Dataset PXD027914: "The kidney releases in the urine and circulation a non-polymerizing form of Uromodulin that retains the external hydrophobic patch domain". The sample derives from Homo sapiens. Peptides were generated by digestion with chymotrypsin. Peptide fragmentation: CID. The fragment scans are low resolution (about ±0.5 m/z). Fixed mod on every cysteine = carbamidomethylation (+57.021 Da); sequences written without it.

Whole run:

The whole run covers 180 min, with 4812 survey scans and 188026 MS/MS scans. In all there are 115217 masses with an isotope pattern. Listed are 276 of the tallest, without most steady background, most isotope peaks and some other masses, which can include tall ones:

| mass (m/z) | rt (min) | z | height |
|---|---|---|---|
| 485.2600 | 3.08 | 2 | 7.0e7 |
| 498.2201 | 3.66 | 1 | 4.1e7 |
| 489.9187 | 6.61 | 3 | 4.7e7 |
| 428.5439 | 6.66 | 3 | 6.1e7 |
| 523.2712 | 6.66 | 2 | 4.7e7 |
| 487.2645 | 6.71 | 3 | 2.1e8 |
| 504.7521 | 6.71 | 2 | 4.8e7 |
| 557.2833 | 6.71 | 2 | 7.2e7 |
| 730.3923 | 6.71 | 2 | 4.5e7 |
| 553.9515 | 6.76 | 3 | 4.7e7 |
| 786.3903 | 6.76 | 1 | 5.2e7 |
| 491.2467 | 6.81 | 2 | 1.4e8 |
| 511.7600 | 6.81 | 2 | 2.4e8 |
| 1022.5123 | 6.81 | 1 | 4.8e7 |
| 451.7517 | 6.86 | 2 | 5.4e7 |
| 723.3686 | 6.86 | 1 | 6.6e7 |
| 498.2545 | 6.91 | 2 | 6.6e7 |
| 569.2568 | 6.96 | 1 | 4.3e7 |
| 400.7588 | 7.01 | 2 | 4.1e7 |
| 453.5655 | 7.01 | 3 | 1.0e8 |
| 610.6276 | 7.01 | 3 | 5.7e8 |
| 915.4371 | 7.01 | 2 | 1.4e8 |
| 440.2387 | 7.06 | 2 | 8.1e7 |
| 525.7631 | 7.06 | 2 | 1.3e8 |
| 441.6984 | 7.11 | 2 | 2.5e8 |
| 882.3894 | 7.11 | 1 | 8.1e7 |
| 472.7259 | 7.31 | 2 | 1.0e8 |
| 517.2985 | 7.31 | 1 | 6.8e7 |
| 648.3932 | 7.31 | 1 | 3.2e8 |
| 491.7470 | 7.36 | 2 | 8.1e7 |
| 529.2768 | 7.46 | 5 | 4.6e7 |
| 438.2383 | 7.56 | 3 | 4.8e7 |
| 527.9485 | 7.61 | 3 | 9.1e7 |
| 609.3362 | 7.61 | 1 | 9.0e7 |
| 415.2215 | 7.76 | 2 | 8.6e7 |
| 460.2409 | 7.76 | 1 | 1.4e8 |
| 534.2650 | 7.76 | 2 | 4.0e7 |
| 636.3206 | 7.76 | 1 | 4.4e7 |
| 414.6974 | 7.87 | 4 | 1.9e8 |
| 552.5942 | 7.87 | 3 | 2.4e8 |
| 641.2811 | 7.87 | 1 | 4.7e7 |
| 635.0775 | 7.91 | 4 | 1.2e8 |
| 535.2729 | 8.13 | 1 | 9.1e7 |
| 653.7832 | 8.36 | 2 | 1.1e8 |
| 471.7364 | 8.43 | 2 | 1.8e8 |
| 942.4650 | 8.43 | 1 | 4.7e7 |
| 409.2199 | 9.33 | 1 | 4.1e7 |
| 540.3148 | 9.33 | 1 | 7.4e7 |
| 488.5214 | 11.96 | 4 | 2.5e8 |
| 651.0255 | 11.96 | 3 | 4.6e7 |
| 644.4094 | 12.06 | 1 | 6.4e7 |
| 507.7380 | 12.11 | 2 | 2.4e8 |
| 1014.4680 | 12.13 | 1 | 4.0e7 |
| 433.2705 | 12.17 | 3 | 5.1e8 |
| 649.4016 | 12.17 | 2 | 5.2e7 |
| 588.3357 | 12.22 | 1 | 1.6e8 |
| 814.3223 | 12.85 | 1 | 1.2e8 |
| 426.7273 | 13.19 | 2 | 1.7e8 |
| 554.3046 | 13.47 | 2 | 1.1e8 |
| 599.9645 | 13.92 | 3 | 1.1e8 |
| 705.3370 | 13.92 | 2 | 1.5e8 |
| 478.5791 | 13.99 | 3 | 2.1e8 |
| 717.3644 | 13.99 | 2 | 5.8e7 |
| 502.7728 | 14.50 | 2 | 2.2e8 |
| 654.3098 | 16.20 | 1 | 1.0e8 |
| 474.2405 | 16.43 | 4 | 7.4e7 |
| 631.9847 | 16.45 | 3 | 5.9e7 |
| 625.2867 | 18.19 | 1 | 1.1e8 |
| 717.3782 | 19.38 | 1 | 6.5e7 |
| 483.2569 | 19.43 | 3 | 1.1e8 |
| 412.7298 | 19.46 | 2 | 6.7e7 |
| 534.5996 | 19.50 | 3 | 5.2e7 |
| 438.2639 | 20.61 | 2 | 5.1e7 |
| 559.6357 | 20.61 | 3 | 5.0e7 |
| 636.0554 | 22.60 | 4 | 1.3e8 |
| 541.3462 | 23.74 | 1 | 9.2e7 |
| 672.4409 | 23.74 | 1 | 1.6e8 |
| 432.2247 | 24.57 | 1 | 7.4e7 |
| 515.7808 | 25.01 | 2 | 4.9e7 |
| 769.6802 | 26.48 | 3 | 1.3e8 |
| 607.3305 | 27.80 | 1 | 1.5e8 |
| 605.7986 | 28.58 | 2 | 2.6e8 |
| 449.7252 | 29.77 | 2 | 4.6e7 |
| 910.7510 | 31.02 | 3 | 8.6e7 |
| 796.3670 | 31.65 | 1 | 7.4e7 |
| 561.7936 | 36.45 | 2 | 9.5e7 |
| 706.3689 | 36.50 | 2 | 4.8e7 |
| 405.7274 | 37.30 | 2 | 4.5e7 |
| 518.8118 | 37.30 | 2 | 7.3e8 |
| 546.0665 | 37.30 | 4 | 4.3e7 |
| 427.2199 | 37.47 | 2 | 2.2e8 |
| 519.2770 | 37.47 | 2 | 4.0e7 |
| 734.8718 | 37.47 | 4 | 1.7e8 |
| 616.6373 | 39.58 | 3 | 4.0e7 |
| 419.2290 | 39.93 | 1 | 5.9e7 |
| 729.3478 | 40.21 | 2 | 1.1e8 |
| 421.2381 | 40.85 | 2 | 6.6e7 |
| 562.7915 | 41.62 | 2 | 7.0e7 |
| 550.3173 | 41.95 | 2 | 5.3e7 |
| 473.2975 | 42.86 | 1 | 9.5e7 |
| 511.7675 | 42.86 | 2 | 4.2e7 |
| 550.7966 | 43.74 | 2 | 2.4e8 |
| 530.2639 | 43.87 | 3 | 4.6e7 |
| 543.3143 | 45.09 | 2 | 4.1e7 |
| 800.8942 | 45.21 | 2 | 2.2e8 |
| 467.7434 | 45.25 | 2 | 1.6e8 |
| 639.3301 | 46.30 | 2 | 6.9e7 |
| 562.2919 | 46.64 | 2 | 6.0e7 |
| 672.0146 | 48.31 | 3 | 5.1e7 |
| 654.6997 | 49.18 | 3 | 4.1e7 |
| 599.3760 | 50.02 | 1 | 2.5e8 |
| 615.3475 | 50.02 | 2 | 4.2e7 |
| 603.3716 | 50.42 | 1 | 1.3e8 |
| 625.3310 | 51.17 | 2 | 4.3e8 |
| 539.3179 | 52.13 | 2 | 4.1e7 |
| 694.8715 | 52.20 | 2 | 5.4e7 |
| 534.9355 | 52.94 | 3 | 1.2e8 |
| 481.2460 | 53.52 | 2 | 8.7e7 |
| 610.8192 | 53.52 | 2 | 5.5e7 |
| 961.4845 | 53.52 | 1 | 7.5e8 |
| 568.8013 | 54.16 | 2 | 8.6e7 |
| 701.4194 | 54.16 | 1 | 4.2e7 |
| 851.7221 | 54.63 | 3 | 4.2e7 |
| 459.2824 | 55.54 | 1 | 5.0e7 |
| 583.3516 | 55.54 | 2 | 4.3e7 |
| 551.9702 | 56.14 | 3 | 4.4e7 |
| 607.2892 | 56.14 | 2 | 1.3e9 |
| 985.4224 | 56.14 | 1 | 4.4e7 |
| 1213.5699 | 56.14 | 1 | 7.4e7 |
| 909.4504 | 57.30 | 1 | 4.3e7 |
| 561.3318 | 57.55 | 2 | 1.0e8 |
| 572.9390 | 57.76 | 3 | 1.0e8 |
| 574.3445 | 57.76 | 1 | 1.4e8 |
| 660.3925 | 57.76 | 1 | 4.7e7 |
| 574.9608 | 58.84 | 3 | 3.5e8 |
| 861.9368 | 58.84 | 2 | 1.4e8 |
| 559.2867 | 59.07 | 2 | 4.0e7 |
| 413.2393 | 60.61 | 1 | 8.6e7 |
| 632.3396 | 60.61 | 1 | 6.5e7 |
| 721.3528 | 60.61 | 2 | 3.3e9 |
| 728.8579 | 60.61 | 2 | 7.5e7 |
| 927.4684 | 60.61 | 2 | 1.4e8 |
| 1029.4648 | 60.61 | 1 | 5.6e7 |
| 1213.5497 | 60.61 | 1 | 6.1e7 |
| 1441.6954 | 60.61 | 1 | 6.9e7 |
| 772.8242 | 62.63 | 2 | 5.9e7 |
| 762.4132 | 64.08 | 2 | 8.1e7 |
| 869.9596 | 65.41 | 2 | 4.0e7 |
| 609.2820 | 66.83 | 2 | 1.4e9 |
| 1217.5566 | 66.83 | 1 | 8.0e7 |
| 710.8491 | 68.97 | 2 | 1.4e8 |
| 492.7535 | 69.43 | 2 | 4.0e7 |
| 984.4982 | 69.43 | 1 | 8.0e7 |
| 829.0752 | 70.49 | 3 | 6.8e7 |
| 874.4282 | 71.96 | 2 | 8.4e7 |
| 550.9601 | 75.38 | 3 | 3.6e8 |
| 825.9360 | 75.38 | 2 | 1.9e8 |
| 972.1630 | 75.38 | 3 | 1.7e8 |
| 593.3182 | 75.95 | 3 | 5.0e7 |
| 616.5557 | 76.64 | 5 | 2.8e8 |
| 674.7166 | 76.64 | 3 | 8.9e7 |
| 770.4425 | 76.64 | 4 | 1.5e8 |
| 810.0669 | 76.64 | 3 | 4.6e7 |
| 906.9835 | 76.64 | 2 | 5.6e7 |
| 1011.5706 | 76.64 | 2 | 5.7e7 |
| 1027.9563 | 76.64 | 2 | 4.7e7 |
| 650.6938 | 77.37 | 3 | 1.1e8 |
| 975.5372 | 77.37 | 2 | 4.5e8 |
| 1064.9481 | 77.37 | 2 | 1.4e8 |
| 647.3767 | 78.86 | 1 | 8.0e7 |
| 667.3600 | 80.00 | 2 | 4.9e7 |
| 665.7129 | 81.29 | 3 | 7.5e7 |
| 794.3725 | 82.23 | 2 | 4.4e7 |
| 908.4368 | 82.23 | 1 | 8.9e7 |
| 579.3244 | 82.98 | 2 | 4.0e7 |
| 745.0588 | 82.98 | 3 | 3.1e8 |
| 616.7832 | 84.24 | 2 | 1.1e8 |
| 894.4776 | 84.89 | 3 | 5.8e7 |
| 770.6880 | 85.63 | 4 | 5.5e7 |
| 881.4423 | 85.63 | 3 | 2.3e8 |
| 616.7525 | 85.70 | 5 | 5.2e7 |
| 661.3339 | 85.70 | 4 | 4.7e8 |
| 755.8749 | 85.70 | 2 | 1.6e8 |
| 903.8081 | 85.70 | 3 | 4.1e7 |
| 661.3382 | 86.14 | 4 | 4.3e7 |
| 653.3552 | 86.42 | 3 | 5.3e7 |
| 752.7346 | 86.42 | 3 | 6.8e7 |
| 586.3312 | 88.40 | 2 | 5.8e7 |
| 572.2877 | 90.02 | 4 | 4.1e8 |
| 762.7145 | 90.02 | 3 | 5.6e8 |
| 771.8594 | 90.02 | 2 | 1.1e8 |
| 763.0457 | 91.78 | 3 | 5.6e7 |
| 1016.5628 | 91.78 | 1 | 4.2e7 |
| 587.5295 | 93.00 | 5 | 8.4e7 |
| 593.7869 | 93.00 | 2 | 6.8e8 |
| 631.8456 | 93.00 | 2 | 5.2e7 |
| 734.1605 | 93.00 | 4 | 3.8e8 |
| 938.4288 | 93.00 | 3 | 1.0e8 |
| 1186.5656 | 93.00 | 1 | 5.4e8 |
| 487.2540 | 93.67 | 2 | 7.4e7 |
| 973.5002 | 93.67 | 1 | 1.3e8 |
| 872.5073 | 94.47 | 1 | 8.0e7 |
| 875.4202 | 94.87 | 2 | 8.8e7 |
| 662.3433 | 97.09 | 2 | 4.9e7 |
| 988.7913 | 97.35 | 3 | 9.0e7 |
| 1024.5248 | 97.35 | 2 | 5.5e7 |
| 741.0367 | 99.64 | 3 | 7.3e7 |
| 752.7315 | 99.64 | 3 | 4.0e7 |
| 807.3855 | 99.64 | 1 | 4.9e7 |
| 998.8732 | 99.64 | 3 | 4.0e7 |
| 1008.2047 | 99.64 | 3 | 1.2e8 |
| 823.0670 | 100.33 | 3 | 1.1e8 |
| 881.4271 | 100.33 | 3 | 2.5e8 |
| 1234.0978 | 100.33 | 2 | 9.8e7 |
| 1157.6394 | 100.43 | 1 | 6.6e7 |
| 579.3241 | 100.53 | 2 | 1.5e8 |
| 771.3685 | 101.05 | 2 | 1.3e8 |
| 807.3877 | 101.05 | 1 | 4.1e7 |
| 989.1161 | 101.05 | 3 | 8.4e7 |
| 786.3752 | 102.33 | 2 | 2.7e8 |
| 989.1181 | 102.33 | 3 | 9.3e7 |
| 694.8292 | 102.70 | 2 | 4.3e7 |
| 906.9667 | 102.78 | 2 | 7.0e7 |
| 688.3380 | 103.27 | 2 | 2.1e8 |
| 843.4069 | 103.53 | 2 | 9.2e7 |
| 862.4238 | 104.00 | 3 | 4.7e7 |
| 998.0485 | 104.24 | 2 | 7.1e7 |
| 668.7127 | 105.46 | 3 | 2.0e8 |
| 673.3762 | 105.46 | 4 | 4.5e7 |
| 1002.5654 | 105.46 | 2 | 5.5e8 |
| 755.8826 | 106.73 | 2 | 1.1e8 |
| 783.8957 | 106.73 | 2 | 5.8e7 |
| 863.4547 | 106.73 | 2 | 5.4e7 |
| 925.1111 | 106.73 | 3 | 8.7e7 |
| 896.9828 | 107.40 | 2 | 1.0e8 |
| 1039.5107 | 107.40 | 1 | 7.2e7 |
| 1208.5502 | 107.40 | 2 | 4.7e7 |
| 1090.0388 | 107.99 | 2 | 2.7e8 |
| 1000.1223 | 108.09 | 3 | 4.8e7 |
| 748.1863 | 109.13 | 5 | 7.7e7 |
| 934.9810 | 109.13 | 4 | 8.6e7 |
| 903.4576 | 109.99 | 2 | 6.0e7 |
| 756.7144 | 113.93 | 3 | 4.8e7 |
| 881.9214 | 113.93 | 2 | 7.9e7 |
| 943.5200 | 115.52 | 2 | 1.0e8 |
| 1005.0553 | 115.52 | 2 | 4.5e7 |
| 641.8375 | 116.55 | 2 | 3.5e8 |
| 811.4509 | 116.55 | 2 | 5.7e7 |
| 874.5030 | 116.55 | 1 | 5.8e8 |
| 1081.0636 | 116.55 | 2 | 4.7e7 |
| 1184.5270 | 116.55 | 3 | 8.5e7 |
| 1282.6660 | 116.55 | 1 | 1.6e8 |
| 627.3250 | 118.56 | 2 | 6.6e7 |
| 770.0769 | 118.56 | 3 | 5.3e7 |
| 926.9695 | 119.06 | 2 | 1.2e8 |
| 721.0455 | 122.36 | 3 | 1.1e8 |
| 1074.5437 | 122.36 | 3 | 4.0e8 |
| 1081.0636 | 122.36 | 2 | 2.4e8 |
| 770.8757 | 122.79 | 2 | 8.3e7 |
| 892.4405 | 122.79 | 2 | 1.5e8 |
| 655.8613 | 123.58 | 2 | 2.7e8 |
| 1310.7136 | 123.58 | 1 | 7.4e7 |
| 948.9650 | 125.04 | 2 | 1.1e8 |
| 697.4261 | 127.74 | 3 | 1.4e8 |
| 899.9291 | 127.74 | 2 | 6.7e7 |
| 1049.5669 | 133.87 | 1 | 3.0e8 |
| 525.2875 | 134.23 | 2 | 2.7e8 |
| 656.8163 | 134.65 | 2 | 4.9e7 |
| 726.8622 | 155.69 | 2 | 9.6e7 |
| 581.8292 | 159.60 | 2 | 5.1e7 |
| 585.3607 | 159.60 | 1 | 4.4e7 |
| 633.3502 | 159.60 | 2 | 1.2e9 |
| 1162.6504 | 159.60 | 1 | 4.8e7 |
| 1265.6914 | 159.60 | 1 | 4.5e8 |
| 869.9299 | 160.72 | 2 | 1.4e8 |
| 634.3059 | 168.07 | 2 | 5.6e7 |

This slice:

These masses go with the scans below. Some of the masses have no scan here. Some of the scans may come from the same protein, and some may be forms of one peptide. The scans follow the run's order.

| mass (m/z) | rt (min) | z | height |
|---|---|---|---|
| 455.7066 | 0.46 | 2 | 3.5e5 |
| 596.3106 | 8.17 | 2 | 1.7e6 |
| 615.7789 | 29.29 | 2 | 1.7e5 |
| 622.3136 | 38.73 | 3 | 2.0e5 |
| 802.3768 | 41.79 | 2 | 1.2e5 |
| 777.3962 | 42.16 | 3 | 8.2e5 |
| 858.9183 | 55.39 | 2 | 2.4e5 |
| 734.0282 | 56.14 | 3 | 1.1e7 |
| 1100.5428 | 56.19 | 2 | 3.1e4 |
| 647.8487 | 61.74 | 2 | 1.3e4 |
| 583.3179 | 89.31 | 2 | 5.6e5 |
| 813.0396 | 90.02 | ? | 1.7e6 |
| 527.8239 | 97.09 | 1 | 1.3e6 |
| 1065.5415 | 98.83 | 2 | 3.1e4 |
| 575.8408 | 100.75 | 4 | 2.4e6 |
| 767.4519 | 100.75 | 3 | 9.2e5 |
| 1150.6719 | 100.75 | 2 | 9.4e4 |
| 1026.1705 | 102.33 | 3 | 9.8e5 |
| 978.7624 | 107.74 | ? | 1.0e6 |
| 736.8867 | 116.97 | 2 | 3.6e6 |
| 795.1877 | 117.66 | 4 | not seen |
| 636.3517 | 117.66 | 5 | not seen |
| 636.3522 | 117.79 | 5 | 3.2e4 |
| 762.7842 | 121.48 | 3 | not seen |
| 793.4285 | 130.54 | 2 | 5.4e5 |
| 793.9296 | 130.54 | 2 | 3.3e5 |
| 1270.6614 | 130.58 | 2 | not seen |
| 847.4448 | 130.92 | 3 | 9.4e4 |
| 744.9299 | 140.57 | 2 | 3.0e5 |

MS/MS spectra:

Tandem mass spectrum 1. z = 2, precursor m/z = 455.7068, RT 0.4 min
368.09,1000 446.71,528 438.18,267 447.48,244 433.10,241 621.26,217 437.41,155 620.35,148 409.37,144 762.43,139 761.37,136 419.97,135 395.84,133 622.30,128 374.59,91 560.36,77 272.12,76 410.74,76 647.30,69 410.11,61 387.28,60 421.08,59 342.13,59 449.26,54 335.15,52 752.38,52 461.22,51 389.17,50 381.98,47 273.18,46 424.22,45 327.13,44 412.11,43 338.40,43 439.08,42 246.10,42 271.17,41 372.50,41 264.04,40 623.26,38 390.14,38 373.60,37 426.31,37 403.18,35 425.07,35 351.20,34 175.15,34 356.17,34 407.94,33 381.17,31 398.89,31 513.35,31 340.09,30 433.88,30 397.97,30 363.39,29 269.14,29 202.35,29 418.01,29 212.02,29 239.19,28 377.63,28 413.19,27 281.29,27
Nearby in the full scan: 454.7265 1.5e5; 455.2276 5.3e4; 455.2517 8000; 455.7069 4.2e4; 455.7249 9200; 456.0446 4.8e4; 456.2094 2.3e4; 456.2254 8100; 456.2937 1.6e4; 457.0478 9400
Peptide matches:
  TGSRSASNM (98%)
Fragment annotation: {"264.04": "y2", "351.20": "y3", "752.38": "y7", "560.36": "b6", "761.37": "b8", "446.71": "prec-H2O^2"}

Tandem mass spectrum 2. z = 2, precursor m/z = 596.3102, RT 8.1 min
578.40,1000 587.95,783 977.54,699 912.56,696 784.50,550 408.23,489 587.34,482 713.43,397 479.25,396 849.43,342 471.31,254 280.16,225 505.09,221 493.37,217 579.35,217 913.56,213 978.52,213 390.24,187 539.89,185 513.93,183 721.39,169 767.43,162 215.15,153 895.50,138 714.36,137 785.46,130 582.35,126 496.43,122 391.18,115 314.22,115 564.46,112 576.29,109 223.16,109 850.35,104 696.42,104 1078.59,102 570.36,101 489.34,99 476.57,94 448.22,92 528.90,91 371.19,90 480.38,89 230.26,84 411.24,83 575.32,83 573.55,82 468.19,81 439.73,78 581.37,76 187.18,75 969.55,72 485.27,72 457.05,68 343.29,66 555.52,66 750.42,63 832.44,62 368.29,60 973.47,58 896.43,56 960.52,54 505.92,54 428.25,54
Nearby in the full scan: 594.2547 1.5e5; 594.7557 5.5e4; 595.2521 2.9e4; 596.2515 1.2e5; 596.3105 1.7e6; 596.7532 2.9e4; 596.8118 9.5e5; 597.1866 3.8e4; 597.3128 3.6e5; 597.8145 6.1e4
Peptide matches:
  ITKQQNAQGGF (99%)
Fragment annotation: {"223.16": "y2", "280.16": "y3", "408.23": "y4", "479.25": "y5", "721.39": "y7", "849.43": "y8", "977.54": "y9", "489.34": "y9^2", "1078.59": "y10", "539.89": "y10^2", "215.15": "b2", "343.29": "b3", "471.31": "b4", "713.43": "b6", "784.50": "b7", "912.56": "b8", "969.55": "b9", "485.27": "b9^2", "513.93": "b10^2", "390.24": "y4-H2O", "575.32": "y6-H2O", "576.29": "y6-NH3", "832.44": "y8-NH3", "960.52": "y9-NH3", "581.37": "b5-H2O", "582.35": "b5-NH3", "696.42": "b6-NH3", "767.43": "b7-NH3", "895.50": "b8-NH3", "187.18": "a2", "587.34": "prec-H2O^2", "480.38": "y5+i", "714.36": "b6+i", "785.46": "b7+i", "850.35": "y8+i", "896.43": "b8-NH3+i", "913.56": "b8+i", "978.52": "y9+i"}

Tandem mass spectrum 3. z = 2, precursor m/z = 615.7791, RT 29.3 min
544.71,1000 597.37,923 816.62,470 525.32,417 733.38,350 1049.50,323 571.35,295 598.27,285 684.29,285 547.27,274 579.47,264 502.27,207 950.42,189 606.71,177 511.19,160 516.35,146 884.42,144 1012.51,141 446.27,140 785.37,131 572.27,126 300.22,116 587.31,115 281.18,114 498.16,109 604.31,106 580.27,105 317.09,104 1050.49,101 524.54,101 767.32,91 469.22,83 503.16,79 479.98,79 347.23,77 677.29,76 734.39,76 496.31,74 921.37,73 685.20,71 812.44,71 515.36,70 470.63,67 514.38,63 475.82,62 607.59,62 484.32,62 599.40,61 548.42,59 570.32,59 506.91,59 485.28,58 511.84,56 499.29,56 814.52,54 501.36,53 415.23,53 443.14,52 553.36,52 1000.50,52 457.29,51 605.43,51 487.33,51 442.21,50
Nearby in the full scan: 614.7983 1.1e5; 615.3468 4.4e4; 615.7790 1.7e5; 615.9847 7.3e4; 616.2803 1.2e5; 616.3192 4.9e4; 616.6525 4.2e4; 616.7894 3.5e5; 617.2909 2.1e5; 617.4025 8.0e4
Peptide matches:
  SMKVTGEGCVY (99%)
Fragment annotation: {"281.18": "y2", "498.16": "y4", "684.29": "y6", "785.37": "y7", "884.42": "y8", "1012.51": "y9", "506.91": "y9^2", "347.23": "b3", "446.27": "b4", "547.27": "b5", "604.31": "b6", "733.38": "b7", "950.42": "b9", "1049.50": "b10", "525.32": "b10^2", "767.32": "y7-H2O", "587.31": "b6-NH3", "606.71": "prec-H2O^2", "548.42": "b5+i", "605.43": "b6+i", "685.20": "y6+i", "734.39": "b7+i", "1050.49": "b10+i"}

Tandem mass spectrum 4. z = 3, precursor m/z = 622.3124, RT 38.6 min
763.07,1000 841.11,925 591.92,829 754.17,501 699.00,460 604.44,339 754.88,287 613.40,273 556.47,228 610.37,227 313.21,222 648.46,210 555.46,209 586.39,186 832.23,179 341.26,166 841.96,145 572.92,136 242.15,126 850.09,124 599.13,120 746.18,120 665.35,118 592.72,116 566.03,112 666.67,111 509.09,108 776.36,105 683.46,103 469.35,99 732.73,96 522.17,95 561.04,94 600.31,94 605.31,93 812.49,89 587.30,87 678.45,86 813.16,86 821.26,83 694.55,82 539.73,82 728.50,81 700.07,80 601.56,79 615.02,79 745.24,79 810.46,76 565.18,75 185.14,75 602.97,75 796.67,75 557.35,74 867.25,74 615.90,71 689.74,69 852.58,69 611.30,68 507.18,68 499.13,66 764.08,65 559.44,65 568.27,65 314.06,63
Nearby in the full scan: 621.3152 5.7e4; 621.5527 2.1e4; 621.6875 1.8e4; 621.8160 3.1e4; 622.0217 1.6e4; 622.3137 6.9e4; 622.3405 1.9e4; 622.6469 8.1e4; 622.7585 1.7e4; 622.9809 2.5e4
Peptide matches:
  ALGVQTLPQTCDEPKAH (90%)
Fragment annotation: {"591.92": "y10^2", "648.46": "y11^2", "699.00": "y12^2", "763.07": "y13^2", "509.09": "y13^3", "812.49": "y14^2", "841.11": "y15^2", "185.14": "b2", "242.15": "b3", "341.26": "b4", "469.35": "b5", "683.46": "b7", "665.35": "b7-H2O"}

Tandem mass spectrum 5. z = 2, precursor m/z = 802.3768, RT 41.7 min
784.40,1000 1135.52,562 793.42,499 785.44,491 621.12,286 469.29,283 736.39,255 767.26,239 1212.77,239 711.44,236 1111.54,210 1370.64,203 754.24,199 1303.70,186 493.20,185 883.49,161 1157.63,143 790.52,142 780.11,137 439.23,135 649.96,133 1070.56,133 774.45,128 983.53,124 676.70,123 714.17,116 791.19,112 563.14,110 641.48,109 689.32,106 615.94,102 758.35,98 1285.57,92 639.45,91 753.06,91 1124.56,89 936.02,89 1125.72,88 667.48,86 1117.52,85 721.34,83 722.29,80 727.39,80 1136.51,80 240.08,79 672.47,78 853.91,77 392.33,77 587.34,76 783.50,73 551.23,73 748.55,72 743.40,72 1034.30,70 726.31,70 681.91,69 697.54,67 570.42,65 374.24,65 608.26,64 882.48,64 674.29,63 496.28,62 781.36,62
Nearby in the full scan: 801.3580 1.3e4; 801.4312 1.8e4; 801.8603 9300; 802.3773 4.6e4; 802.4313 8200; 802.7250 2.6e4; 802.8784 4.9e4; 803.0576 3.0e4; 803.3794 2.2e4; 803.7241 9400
Peptide matches:
  TAQPAPTSEDLTSATN (99%)
Fragment annotation: {"392.33": "y4", "493.20": "y5", "721.34": "y7", "1135.52": "y11", "1303.70": "y13", "469.29": "b5", "667.48": "b7", "754.24": "b8", "883.49": "b9", "1111.54": "b11", "1370.64": "b14", "374.24": "y4-H2O", "1117.52": "y11-H2O", "1285.57": "y13-H2O", "736.39": "b8-H2O", "639.45": "a7", "726.31": "a8", "793.42": "prec-H2O^2", "1136.51": "y11+i"}

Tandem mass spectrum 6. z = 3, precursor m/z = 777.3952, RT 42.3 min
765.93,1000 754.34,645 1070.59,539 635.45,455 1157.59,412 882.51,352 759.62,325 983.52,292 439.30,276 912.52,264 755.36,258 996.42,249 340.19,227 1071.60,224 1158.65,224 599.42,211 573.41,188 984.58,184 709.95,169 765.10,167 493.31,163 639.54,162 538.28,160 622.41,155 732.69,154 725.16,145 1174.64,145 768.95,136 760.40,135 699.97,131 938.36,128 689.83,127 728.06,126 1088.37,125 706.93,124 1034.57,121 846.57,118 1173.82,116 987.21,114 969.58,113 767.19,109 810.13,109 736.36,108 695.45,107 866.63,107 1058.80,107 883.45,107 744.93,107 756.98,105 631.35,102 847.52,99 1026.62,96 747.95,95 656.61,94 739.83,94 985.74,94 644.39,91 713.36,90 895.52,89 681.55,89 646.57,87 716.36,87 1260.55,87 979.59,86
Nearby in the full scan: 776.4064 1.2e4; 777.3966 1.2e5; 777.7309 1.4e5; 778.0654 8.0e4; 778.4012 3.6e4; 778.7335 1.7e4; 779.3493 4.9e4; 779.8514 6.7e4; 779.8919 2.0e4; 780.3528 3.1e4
Against scan 2, this peptide measures about 1138.56 Da heavier. Shared peaks include that scan's b6, b8 and b9. Moved by the same mass, divided by the ion's charge: scan 2's y9^2 to 1058.80 (y20^2 here).
Peptide matches:
  ITKQQNAQGGFSSTQDTVVALH (99%)
Fragment annotation: {"340.19": "y3", "439.30": "y4", "538.28": "y5", "639.54": "y6", "754.34": "y7", "882.51": "y8", "983.52": "y9", "1070.59": "y10", "1157.59": "y11", "681.55": "y13^2", "709.95": "y14^2", "866.63": "y17^2", "1058.80": "y20^2", "599.42": "b5", "713.36": "b6", "912.52": "b8", "969.58": "b9", "1026.62": "b10", "725.16": "b14^2", "846.57": "b16^2", "1088.37": "b21^2", "695.45": "b6-H2O", "895.52": "b8-NH3", "987.21": "b19-H2O^2", "755.36": "y7+i", "883.45": "y8+i", "984.58": "y9+i", "1071.60": "y10+i", "1158.65": "y11+i"}

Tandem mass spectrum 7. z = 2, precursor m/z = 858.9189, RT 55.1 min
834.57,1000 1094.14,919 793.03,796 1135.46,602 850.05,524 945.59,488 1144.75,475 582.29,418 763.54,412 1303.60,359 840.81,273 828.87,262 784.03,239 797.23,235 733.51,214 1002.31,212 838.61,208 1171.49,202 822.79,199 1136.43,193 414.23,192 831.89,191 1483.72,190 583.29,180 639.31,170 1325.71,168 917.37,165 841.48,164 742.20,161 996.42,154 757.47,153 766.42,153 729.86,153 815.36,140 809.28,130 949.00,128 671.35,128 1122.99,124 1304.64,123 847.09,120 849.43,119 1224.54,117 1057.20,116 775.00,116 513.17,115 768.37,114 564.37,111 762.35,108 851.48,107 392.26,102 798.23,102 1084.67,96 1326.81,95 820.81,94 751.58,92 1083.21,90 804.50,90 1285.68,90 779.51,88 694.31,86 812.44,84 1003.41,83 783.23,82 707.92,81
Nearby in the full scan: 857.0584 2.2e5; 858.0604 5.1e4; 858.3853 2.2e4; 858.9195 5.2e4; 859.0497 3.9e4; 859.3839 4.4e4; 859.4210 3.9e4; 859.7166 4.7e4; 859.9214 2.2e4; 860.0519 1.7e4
Relative to scan 5, the neutral mass is about 113.08 Da heavier. Shared peaks include scan 5's y4, y11 and y13. Shifted by that mass: that scan's b5 to 582.29 (b6 here), b9 to 996.42 (b10 here), b11 to 1224.54 (b12 here), b14 to 1483.72 (b15 here).
Peptide matches:
  LTAQPAPTSEDLTSATN (90%)
Fragment annotation: {"392.26": "y4", "1135.46": "y11", "1303.60": "y13", "414.23": "b4", "582.29": "b6", "996.42": "b10", "1224.54": "b12", "1325.71": "b13", "1483.72": "b15", "564.37": "b6-H2O", "762.35": "b8-H2O", "849.43": "b9-H2O", "850.05": "prec-H2O^2", "583.29": "b6+i", "1136.43": "y11+i", "1304.64": "y13+i", "1326.81": "b13+i"}

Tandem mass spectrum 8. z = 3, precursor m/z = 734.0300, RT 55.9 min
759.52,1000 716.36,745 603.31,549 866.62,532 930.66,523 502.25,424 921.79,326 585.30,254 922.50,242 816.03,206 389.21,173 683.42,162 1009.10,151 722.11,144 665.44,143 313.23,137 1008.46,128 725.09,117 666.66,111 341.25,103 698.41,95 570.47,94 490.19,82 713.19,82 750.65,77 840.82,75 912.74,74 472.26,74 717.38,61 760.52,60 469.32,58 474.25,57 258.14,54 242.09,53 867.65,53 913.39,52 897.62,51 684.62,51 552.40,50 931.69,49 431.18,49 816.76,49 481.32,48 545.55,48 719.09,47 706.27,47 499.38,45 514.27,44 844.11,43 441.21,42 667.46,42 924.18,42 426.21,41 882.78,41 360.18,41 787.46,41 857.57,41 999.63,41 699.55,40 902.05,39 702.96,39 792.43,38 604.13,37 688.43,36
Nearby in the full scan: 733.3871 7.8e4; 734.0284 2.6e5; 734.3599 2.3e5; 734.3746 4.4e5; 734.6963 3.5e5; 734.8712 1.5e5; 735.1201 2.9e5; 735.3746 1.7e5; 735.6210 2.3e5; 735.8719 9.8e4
Relative to scan 4, this peptide measures about 335.15 Da heavier. Recurring here: that scan's b3, b4, b5 and b7. Moved by the same mass, divided by the ion's charge: that scan's y10^2 to 759.52 (y13^2 here), y11^2 to 816.03 (y14^2 here), y12^2 to 866.62 (y15^2 here), y13^2 to 930.66 (y16^2 here), y15^2 to 1008.46 (y18^2 here).
Peptide matches:
  ALGVQTLPQTCDEPKAHTSF (90%)
Fragment annotation: {"787.46": "y7", "759.52": "y13^2", "816.03": "y14^2", "866.62": "y15^2", "930.66": "y16^2", "1008.46": "y18^2", "242.09": "b3", "341.25": "b4", "469.32": "b5", "570.47": "b6", "683.42": "b7", "585.30": "b11^2", "924.18": "b17^2", "552.40": "b6-H2O", "665.44": "b7-H2O", "698.41": "b13-H2O^2", "313.23": "a4"}

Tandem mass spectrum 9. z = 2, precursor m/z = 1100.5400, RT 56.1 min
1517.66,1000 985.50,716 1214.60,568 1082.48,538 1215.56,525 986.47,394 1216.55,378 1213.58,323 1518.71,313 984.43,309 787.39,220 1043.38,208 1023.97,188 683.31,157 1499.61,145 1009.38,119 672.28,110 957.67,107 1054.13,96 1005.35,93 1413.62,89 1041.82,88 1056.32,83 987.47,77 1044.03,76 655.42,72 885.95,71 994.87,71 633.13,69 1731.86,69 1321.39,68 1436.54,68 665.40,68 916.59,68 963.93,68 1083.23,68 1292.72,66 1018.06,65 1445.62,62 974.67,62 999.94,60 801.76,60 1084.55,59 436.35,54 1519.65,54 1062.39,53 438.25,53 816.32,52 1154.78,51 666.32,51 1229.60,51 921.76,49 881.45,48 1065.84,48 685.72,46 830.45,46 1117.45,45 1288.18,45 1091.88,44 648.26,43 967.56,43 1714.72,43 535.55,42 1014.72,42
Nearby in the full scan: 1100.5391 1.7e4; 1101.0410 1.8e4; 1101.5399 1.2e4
Peptide matches:
  ALGVQTLPQTCDEPKAHTSF (90%)
Fragment annotation: {"787.39": "y7", "1517.66": "y13", "1731.86": "y15", "683.31": "b7", "1009.38": "b10", "1413.62": "b13", "672.28": "y6-H2O", "1499.61": "y13-H2O", "1714.72": "y15-NH3", "665.40": "b7-H2O", "655.42": "a7", "1518.71": "y13+i"}

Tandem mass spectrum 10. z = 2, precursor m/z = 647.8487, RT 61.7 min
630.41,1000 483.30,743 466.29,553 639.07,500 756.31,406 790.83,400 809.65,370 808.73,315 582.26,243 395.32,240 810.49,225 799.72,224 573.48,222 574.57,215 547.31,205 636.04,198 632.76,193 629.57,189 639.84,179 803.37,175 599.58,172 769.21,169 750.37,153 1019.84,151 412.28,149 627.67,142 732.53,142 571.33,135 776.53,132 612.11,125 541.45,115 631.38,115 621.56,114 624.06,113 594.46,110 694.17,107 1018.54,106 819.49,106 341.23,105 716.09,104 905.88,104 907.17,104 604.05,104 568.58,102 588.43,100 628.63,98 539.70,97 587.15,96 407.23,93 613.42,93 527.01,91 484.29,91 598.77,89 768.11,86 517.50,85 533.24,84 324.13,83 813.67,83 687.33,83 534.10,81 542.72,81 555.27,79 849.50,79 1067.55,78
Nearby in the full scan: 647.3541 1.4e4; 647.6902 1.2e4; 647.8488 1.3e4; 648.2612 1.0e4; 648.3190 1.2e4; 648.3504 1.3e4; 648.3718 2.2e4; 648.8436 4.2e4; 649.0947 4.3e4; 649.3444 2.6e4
Peptide matches:
  IYLDKVSN(+0.98)QTL (30%)
  IYLDKVSNQ(+0.98)TL (10%)
Fragment annotation under the best match: {"1018.54": "y9", "732.53": "b6", "819.49": "b7", "639.07": "prec-H2O^2"}

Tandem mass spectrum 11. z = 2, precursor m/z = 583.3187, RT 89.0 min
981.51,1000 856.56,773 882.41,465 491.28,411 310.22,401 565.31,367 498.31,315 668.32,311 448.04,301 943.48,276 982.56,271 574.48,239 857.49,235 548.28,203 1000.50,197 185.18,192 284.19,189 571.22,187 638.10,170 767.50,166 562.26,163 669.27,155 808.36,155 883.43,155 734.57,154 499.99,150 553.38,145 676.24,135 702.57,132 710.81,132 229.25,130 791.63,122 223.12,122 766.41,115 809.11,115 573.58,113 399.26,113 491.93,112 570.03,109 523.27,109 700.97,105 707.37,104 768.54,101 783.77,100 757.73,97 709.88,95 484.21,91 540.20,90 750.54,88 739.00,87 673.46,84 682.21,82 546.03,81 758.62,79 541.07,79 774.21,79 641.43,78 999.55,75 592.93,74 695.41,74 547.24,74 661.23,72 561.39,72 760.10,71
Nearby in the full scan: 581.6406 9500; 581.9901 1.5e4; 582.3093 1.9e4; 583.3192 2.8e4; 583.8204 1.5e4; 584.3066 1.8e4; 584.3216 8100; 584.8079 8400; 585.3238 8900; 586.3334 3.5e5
Peptide matches:
  AIVDVKMVSGF (99%)
Fragment annotation: {"223.12": "y2", "310.22": "y3", "540.20": "y5", "668.32": "y6", "767.50": "y7", "882.41": "y8", "981.51": "y9", "491.28": "y9^2", "185.18": "b2", "284.19": "b3", "399.26": "b4", "498.31": "b5", "856.56": "b8", "943.48": "b9", "1000.50": "b10", "574.48": "prec-H2O^2", "669.27": "y6+i", "768.54": "y7+i", "857.49": "b8+i", "883.43": "y8+i"}

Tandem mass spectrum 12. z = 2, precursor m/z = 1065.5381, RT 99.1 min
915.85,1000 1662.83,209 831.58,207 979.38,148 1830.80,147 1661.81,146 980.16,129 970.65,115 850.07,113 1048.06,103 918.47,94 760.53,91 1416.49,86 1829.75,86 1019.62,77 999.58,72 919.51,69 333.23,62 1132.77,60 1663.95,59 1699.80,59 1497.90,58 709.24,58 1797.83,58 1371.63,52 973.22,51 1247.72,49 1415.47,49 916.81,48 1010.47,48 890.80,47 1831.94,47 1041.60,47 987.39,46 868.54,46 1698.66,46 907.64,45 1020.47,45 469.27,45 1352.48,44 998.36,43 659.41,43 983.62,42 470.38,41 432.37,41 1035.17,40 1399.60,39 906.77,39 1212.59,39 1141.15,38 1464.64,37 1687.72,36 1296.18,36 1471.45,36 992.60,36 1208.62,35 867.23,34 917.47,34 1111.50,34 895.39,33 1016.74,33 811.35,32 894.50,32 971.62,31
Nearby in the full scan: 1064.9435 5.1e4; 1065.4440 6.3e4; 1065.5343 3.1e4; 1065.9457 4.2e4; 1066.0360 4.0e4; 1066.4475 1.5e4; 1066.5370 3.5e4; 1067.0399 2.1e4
Against scan 5, this peptide measures about 526.32 Da heavier. The peaks in common include that scan's b5 and b11. Shifted by that mass: that scan's y4 to 918.47 (y8 here), y5 to 1019.62 (y9 here), y7 to 1247.72 (y11 here), y11 to 1661.81 (y15 here), y13 to 1829.75 (y17 here).
Peptide matches:
  TAQPAPTSEDLTSATNIVKW (99%)
Fragment annotation: {"333.23": "y2", "432.37": "y3", "659.41": "y5", "760.53": "y6", "831.58": "y7", "918.47": "y8", "1019.62": "y9", "1132.77": "y10", "1247.72": "y11", "1661.81": "y15", "867.23": "y16^2", "1829.75": "y17", "915.85": "y17^2", "979.38": "y18^2", "469.27": "b5", "998.36": "b10", "1111.50": "b11", "1212.59": "b12", "1698.66": "b17", "1797.83": "b18", "919.51": "y8+i", "1020.47": "y9+i", "1699.80": "b17+i"}

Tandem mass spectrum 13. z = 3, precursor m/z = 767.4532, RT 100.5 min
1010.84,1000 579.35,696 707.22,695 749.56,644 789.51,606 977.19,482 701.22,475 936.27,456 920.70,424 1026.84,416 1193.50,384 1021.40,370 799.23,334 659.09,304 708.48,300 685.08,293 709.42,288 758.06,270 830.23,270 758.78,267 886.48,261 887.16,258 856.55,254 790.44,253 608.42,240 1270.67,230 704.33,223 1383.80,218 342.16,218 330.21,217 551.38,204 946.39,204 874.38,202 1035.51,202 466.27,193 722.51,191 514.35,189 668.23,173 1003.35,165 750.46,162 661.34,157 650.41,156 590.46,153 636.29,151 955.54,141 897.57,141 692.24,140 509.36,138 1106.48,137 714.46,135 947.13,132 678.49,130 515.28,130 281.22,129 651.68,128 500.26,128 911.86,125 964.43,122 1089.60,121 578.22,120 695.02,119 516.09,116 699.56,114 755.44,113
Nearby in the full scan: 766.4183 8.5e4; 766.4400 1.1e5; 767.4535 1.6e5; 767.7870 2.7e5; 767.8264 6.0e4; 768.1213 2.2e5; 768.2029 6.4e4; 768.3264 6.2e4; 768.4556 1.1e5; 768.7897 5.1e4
Peptide matches:
  FTVLQDVPVRDLKPAIVKVY (99%)
Fragment annotation: {"281.22": "y2", "789.51": "y7", "651.68": "y11^2", "701.22": "y12^2", "749.56": "y13^2", "799.23": "y14^2", "856.55": "y15^2", "920.70": "y16^2", "977.19": "y17^2", "1026.84": "y18^2", "685.08": "y18^3", "704.33": "b6", "578.22": "b10^2", "1270.67": "b11", "636.29": "b11^2", "1383.80": "b12", "1010.84": "b18^2", "707.22": "b19^3", "330.21": "b3-H2O", "500.26": "y13^3 or b9^2", "790.44": "y7+i"}

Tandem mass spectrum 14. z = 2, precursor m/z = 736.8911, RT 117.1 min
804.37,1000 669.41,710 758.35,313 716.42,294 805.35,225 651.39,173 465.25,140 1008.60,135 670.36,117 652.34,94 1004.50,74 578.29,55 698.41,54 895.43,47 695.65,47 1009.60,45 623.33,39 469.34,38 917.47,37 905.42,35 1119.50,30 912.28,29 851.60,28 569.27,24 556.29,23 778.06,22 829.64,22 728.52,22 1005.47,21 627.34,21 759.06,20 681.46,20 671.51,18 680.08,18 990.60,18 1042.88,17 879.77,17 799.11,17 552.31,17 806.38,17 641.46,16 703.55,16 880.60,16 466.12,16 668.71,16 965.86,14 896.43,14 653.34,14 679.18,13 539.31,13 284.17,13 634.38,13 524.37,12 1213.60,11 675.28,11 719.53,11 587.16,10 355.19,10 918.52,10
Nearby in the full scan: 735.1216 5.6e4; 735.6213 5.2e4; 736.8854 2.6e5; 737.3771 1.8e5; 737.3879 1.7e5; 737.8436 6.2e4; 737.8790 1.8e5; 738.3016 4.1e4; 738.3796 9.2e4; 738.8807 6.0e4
Peptide matches:
  LQQVSLPELPGEY (90%)
Fragment annotation: {"465.25": "y4", "578.29": "y5", "804.37": "y7", "917.47": "y8", "1004.50": "y9", "469.34": "b4", "556.29": "b5", "669.41": "b6", "895.43": "b8", "1008.60": "b9", "651.39": "b6-H2O", "466.12": "y4+i", "670.36": "b6+i", "805.35": "y7+i", "896.43": "b8+i", "918.52": "y8+i", "1005.47": "y9+i", "1009.60": "b9+i"}

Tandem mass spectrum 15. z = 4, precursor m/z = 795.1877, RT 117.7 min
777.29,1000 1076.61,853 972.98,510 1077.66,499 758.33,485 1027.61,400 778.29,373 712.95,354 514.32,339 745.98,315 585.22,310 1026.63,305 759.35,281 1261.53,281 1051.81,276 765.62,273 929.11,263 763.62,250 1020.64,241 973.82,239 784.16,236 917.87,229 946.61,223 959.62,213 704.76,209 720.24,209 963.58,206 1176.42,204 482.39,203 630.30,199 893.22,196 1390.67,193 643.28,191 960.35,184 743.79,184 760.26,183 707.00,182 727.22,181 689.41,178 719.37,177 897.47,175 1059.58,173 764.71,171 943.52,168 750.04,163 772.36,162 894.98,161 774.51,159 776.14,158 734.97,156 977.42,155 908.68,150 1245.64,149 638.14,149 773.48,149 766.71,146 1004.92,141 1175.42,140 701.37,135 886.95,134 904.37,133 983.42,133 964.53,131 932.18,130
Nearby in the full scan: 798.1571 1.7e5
Peptide matches:
  TGSRSASNMAIVDVKMVSGFIPLKPTVKML (90%)
Fragment annotation: {"1026.63": "y9", "765.62": "y14^2", "894.98": "y16^2", "1051.81": "y19^2", "963.58": "b10", "482.39": "b10^2", "1175.42": "b12", "917.87": "b18^2", "946.61": "b19^2", "1245.64": "b24^2", "1059.58": "b11-NH3", "630.30": "b7-NH3 or y17^3", "1076.61": "b21^2 or b11", "964.53": "b10+i"}

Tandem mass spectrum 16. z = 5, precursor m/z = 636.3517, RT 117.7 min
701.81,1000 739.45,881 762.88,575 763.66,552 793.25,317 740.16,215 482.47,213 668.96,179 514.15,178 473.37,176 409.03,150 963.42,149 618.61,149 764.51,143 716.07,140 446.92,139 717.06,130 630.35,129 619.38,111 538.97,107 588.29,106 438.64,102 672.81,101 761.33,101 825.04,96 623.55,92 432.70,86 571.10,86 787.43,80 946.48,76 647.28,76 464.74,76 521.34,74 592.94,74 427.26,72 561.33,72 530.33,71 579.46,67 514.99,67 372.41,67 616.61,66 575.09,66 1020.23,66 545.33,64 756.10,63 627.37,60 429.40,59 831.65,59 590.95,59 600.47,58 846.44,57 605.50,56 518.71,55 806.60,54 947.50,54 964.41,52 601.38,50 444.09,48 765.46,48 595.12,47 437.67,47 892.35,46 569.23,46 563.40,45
Peptide matches:
  TGSRSASNMAIVDVKMVSGFIPLKPTVKML (99%)
Fragment annotation: {"409.03": "y7^2", "514.15": "y9^2", "716.07": "y13^2", "701.81": "y19^3", "739.45": "y20^3", "762.88": "y21^3", "647.28": "b7", "761.33": "b8", "892.35": "b9", "446.92": "b9^2", "963.42": "b10", "482.47": "b10^2", "538.97": "b11^2", "588.29": "b12^2", "825.04": "b16^2", "473.37": "y4-NH3 or b10-H2O^2", "630.35": "b7-NH3 or y17^3", "964.41": "b10+i"}

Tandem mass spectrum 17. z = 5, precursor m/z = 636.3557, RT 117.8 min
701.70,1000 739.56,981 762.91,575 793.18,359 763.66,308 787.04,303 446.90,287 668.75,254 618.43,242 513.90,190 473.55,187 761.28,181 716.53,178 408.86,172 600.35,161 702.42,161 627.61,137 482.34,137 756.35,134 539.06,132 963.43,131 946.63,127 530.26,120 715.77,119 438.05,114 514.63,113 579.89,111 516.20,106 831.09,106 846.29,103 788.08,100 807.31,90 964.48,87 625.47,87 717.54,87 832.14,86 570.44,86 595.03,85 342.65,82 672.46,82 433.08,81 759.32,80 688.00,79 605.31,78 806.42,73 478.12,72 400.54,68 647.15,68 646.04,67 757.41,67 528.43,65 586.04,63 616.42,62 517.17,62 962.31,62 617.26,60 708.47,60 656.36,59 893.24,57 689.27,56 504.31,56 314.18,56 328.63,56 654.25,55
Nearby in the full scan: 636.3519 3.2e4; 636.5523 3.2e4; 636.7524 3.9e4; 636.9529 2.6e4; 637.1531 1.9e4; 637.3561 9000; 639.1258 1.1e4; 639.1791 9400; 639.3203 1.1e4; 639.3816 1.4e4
Same precursor as scan 16 and at about the same time. Shared peaks include scan 16's b10, b10^2, b11^2, y7^2, y9^2, y19^3, y20^3 and y21^3.
Peptide matches:
  TGSRSASNMAIVDVKMVSGFIPLKPTVKML (90%)
Fragment annotation: {"408.86": "y7^2", "513.90": "y9^2", "570.44": "y10^2", "672.46": "y12^2", "701.70": "y19^3", "739.56": "y20^3", "762.91": "y21^3", "647.15": "b7", "761.28": "b8", "446.90": "b9^2", "963.43": "b10", "482.34": "b10^2", "539.06": "b11^2", "646.04": "b13^2", "759.32": "b15^2", "946.63": "b19^2", "831.09": "y15^2 or b24^3", "964.48": "b10+i"}

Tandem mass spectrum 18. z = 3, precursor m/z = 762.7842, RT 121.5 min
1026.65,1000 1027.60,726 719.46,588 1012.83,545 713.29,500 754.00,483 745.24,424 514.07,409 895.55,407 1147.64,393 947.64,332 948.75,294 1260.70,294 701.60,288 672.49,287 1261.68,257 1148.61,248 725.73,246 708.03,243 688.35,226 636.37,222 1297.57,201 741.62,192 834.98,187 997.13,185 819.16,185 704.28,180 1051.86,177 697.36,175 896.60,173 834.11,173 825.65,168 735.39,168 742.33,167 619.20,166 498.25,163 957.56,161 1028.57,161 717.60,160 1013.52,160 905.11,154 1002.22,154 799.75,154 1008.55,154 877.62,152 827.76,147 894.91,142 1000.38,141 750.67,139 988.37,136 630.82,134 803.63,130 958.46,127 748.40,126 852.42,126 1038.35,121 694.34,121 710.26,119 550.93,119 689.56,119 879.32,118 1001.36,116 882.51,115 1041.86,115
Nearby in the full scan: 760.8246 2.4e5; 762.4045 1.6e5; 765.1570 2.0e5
Peptide matches:
  AIVDVKMVSGFIPLKPTVKML (99%)
Fragment annotation: {"688.35": "y6", "1026.65": "y9", "514.07": "y9^2", "672.49": "y12^2", "1002.22": "y18^2", "1051.86": "y19^2", "498.25": "b5", "1147.64": "b11", "1260.70": "b12", "630.82": "b12^2", "1012.83": "b19^2", "719.46": "b20^3", "1027.60": "y9+i", "1148.61": "b11+i", "1261.68": "b12+i"}

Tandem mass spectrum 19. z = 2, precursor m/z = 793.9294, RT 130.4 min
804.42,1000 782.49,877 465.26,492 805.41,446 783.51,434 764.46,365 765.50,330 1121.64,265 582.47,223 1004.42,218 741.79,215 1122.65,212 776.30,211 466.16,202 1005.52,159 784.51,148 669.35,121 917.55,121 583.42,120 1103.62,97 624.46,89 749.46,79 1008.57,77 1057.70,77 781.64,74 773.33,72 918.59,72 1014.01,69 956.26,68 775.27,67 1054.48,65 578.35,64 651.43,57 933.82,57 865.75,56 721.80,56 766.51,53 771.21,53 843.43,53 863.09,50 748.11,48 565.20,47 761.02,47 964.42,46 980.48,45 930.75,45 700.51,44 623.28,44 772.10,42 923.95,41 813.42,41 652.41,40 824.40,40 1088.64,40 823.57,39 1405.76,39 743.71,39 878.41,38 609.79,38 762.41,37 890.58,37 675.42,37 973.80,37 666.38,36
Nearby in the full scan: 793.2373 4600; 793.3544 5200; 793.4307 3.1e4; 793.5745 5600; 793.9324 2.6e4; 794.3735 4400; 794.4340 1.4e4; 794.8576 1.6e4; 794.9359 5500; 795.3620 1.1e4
Peptide matches:
  LLQQVSLPELPGEY as its M+1 isotope (90%)
Fragment annotation: {"465.26": "y4", "578.35": "y5", "804.42": "y7", "917.55": "y8", "1004.42": "y9", "1103.62": "y10", "582.47": "b5", "669.35": "b6", "782.49": "b7", "1008.57": "b9", "1121.64": "b10", "651.43": "b6-H2O", "764.46": "b7-H2O", "466.16": "y4+i", "783.51": "b7+i", "805.41": "y7+i", "918.59": "y8+i", "1005.52": "y9+i", "1122.65": "b10+i"}

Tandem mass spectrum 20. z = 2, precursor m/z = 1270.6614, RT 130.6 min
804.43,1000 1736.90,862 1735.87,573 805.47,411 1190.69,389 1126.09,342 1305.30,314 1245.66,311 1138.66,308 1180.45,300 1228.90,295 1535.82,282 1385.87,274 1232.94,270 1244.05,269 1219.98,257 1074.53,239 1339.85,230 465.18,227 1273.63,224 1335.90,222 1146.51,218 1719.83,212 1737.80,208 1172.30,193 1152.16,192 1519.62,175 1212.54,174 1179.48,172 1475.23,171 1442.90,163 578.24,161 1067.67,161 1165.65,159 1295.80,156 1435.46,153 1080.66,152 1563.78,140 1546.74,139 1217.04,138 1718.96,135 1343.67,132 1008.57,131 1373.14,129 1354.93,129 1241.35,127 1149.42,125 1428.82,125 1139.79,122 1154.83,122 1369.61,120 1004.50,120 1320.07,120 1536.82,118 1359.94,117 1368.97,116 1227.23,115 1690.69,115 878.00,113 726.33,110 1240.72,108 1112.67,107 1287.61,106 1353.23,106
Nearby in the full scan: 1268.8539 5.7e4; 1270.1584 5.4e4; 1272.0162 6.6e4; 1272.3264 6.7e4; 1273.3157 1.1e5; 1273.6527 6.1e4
Peptide matches:
  QVDNNNRLLLQQVSLPELPGEY as its M+1 isotope (80%)
Fragment annotation: {"465.18": "y4", "578.24": "y5", "804.43": "y7", "1004.50": "y9", "1067.67": "b9", "1180.45": "b10", "1535.82": "b13", "1735.87": "b15", "1718.96": "b15-NH3", "805.47": "y7+i", "1536.82": "b13+i"}

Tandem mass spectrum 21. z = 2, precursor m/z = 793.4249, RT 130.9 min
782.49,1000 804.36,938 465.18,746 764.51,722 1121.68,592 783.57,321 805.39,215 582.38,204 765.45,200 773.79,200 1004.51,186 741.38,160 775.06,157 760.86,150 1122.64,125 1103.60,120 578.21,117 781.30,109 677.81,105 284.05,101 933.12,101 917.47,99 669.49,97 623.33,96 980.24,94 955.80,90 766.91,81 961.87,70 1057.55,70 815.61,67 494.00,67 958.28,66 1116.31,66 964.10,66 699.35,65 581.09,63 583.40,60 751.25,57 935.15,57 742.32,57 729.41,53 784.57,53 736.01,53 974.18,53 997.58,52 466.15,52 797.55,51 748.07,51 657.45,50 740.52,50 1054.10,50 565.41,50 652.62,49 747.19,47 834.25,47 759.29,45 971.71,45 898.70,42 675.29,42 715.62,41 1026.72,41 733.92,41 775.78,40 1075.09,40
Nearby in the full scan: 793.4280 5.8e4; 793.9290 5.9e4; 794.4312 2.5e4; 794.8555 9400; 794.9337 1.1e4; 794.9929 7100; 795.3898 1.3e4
Relative to scan 14, this peptide measures about 113.07 Da heavier. Recurring here: scan 14's y4, y5, y7, y8 and y9. Moved by the same mass: scan 14's b4 to 582.38 (b5 here), b5 to 669.49 (b6 here), b6 to 782.49 (b7 here), b9 to 1121.68 (b10 here).
Peptide matches:
  LLQQVSLPELPGEY (90%)
Fragment annotation: {"465.18": "y4", "578.21": "y5", "804.36": "y7", "917.47": "y8", "1004.51": "y9", "1103.60": "y10", "582.38": "b5", "669.49": "b6", "782.49": "b7", "1121.68": "b10", "565.41": "b5-NH3", "764.51": "b7-H2O", "466.15": "y4+i", "583.40": "b5+i", "783.57": "b7+i", "805.39": "y7+i", "1122.64": "b10+i"}

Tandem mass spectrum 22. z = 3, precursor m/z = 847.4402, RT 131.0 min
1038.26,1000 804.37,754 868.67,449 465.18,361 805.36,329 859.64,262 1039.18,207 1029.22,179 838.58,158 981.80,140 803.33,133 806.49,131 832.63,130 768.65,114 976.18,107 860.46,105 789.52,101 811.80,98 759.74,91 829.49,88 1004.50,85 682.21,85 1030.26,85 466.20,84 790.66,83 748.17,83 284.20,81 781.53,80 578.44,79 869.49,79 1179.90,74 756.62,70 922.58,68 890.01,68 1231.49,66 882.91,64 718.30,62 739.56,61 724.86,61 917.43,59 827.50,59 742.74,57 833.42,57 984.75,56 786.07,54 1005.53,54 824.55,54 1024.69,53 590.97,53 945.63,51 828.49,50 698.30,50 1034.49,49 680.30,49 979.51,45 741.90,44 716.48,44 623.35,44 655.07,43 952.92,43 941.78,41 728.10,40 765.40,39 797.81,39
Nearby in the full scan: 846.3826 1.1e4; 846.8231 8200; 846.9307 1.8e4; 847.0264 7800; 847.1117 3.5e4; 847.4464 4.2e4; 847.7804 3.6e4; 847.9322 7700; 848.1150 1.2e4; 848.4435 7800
Peptide matches:
  QVDNNNRLLLQQVSLPELPGEY as its M+1 isotope (25%)
  QVDN(+0.98)NNRLLLQQVSLPELPGEY (10%)
  QVDNN(+0.98)NRLLLQQVSLPELPGEY (10%)
  QVDNNNRLLLQ(+0.98)QVSLPELPGEY (10%)
Fragment annotation under the best match: {"465.18": "y4", "578.44": "y5", "804.37": "y7", "917.43": "y8", "1004.50": "y9", "1231.49": "y11", "590.97": "b10^2", "655.07": "b11^2", "768.65": "b13^2", "811.80": "b14^2", "868.67": "b15^2", "981.80": "b17^2", "1038.26": "b18^2", "1179.90": "b21^2", "976.18": "y17-H2O^2", "859.64": "b15-H2O^2", "1029.22": "b18-H2O^2", "803.33": "b14-H2O^2 or b14-NH3^2", "466.20": "y4+i", "805.36": "y7+i", "1005.53": "y9+i"}

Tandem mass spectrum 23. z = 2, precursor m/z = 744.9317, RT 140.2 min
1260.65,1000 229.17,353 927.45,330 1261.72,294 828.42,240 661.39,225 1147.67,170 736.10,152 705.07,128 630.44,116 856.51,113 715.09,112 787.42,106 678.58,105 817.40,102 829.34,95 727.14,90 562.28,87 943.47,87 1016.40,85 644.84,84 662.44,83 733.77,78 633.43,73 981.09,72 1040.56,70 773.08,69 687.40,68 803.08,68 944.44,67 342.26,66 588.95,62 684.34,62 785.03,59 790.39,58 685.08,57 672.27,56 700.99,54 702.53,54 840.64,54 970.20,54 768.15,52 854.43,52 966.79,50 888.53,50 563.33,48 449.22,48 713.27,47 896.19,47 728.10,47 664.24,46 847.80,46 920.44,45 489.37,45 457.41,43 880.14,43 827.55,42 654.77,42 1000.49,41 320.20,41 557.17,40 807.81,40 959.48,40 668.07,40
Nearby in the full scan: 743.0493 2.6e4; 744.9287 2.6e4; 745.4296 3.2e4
Against scan 11, this peptide measures about 323.23 Da heavier. Recurring here: scan 11's b8, b9 and b10. Moved by the same mass: scan 11's y3 to 633.43 (y6 here).
Peptide matches:
  AIVDVKMVSGFIPL (85%)
Fragment annotation: {"229.17": "y2", "342.26": "y3", "489.37": "y4", "633.43": "y6", "856.51": "b8", "943.47": "b9", "1000.49": "b10", "1147.67": "b11", "1260.65": "b12", "736.10": "prec-H2O^2", "944.44": "b9+i", "1261.72": "b12+i"}

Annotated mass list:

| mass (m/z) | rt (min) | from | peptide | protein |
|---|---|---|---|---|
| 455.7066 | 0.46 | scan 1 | TGSRSASNM | A2M |
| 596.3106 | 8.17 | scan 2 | ITKQQNAQGGF | A2M |
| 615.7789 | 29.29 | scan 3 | SMKVTGEGCVY | A2M |
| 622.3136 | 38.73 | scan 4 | ALGVQTLPQTCDEPKAH | A2M |
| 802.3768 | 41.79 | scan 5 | TAQPAPTSEDLTSATN | A2M |
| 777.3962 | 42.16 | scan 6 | ITKQQNAQGGFSSTQDTVVALH | A2M |
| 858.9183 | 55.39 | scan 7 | LTAQPAPTSEDLTSATN | A2M |
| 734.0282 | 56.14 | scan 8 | ALGVQTLPQTCDEPKAHTSF | A2M |
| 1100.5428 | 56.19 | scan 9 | ALGVQTLPQTCDEPKAHTSF | A2M |
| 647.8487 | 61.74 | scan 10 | IYLDKVSN(+0.98)QTL (only a guess) | A2M, if the peptide is right |
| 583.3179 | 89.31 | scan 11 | AIVDVKMVSGF | A2M |
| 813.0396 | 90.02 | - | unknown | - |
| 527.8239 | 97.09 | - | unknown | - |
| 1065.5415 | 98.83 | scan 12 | TAQPAPTSEDLTSATNIVKW | A2M |
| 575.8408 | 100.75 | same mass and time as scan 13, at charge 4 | FTVLQDVPVRDLKPAIVKVY | A2M |
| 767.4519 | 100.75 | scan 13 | FTVLQDVPVRDLKPAIVKVY | A2M |
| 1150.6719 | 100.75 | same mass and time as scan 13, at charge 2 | FTVLQDVPVRDLKPAIVKVY | A2M |
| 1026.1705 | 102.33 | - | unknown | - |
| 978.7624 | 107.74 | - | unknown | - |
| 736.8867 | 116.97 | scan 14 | LQQVSLPELPGEY | A2M |
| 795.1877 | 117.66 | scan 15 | TGSRSASNMAIVDVKMVSGFIPLKPTVKML | A2M |
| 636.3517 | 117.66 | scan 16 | TGSRSASNMAIVDVKMVSGFIPLKPTVKML | A2M |
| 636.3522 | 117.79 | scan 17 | TGSRSASNMAIVDVKMVSGFIPLKPTVKML | A2M |
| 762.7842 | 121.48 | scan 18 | AIVDVKMVSGFIPLKPTVKML | A2M |
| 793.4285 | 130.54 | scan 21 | LLQQVSLPELPGEY | A2M |
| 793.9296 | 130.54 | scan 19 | LLQQVSLPELPGEY as its M+1 isotope | A2M |
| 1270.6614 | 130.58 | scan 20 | QVDNNNRLLLQQVSLPELPGEY as its M+1 isotope (uncertain) | A2M, if the peptide is right |
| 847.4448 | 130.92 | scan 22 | QVDNNNRLLLQQVSLPELPGEY as its M+1 isotope (only a guess) | A2M, if the peptide is right |
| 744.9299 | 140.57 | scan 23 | AIVDVKMVSGFIPL | A2M |

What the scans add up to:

- Scans 1, 2, 3, 4, 5, 6, 7, 8, 9, 11, 12, 13, 14, 15, 16, 17, 18, 19, 21 and 23: 16 peptides of Alpha-2-macroglobulin (A2M, P01023). These scans cover residues 1217-1259, 1299-1323, 1342-1361, 1370-1399 and 1431-1450 of its 1474 residues. Scans 10, 20 and 22 may belong here too.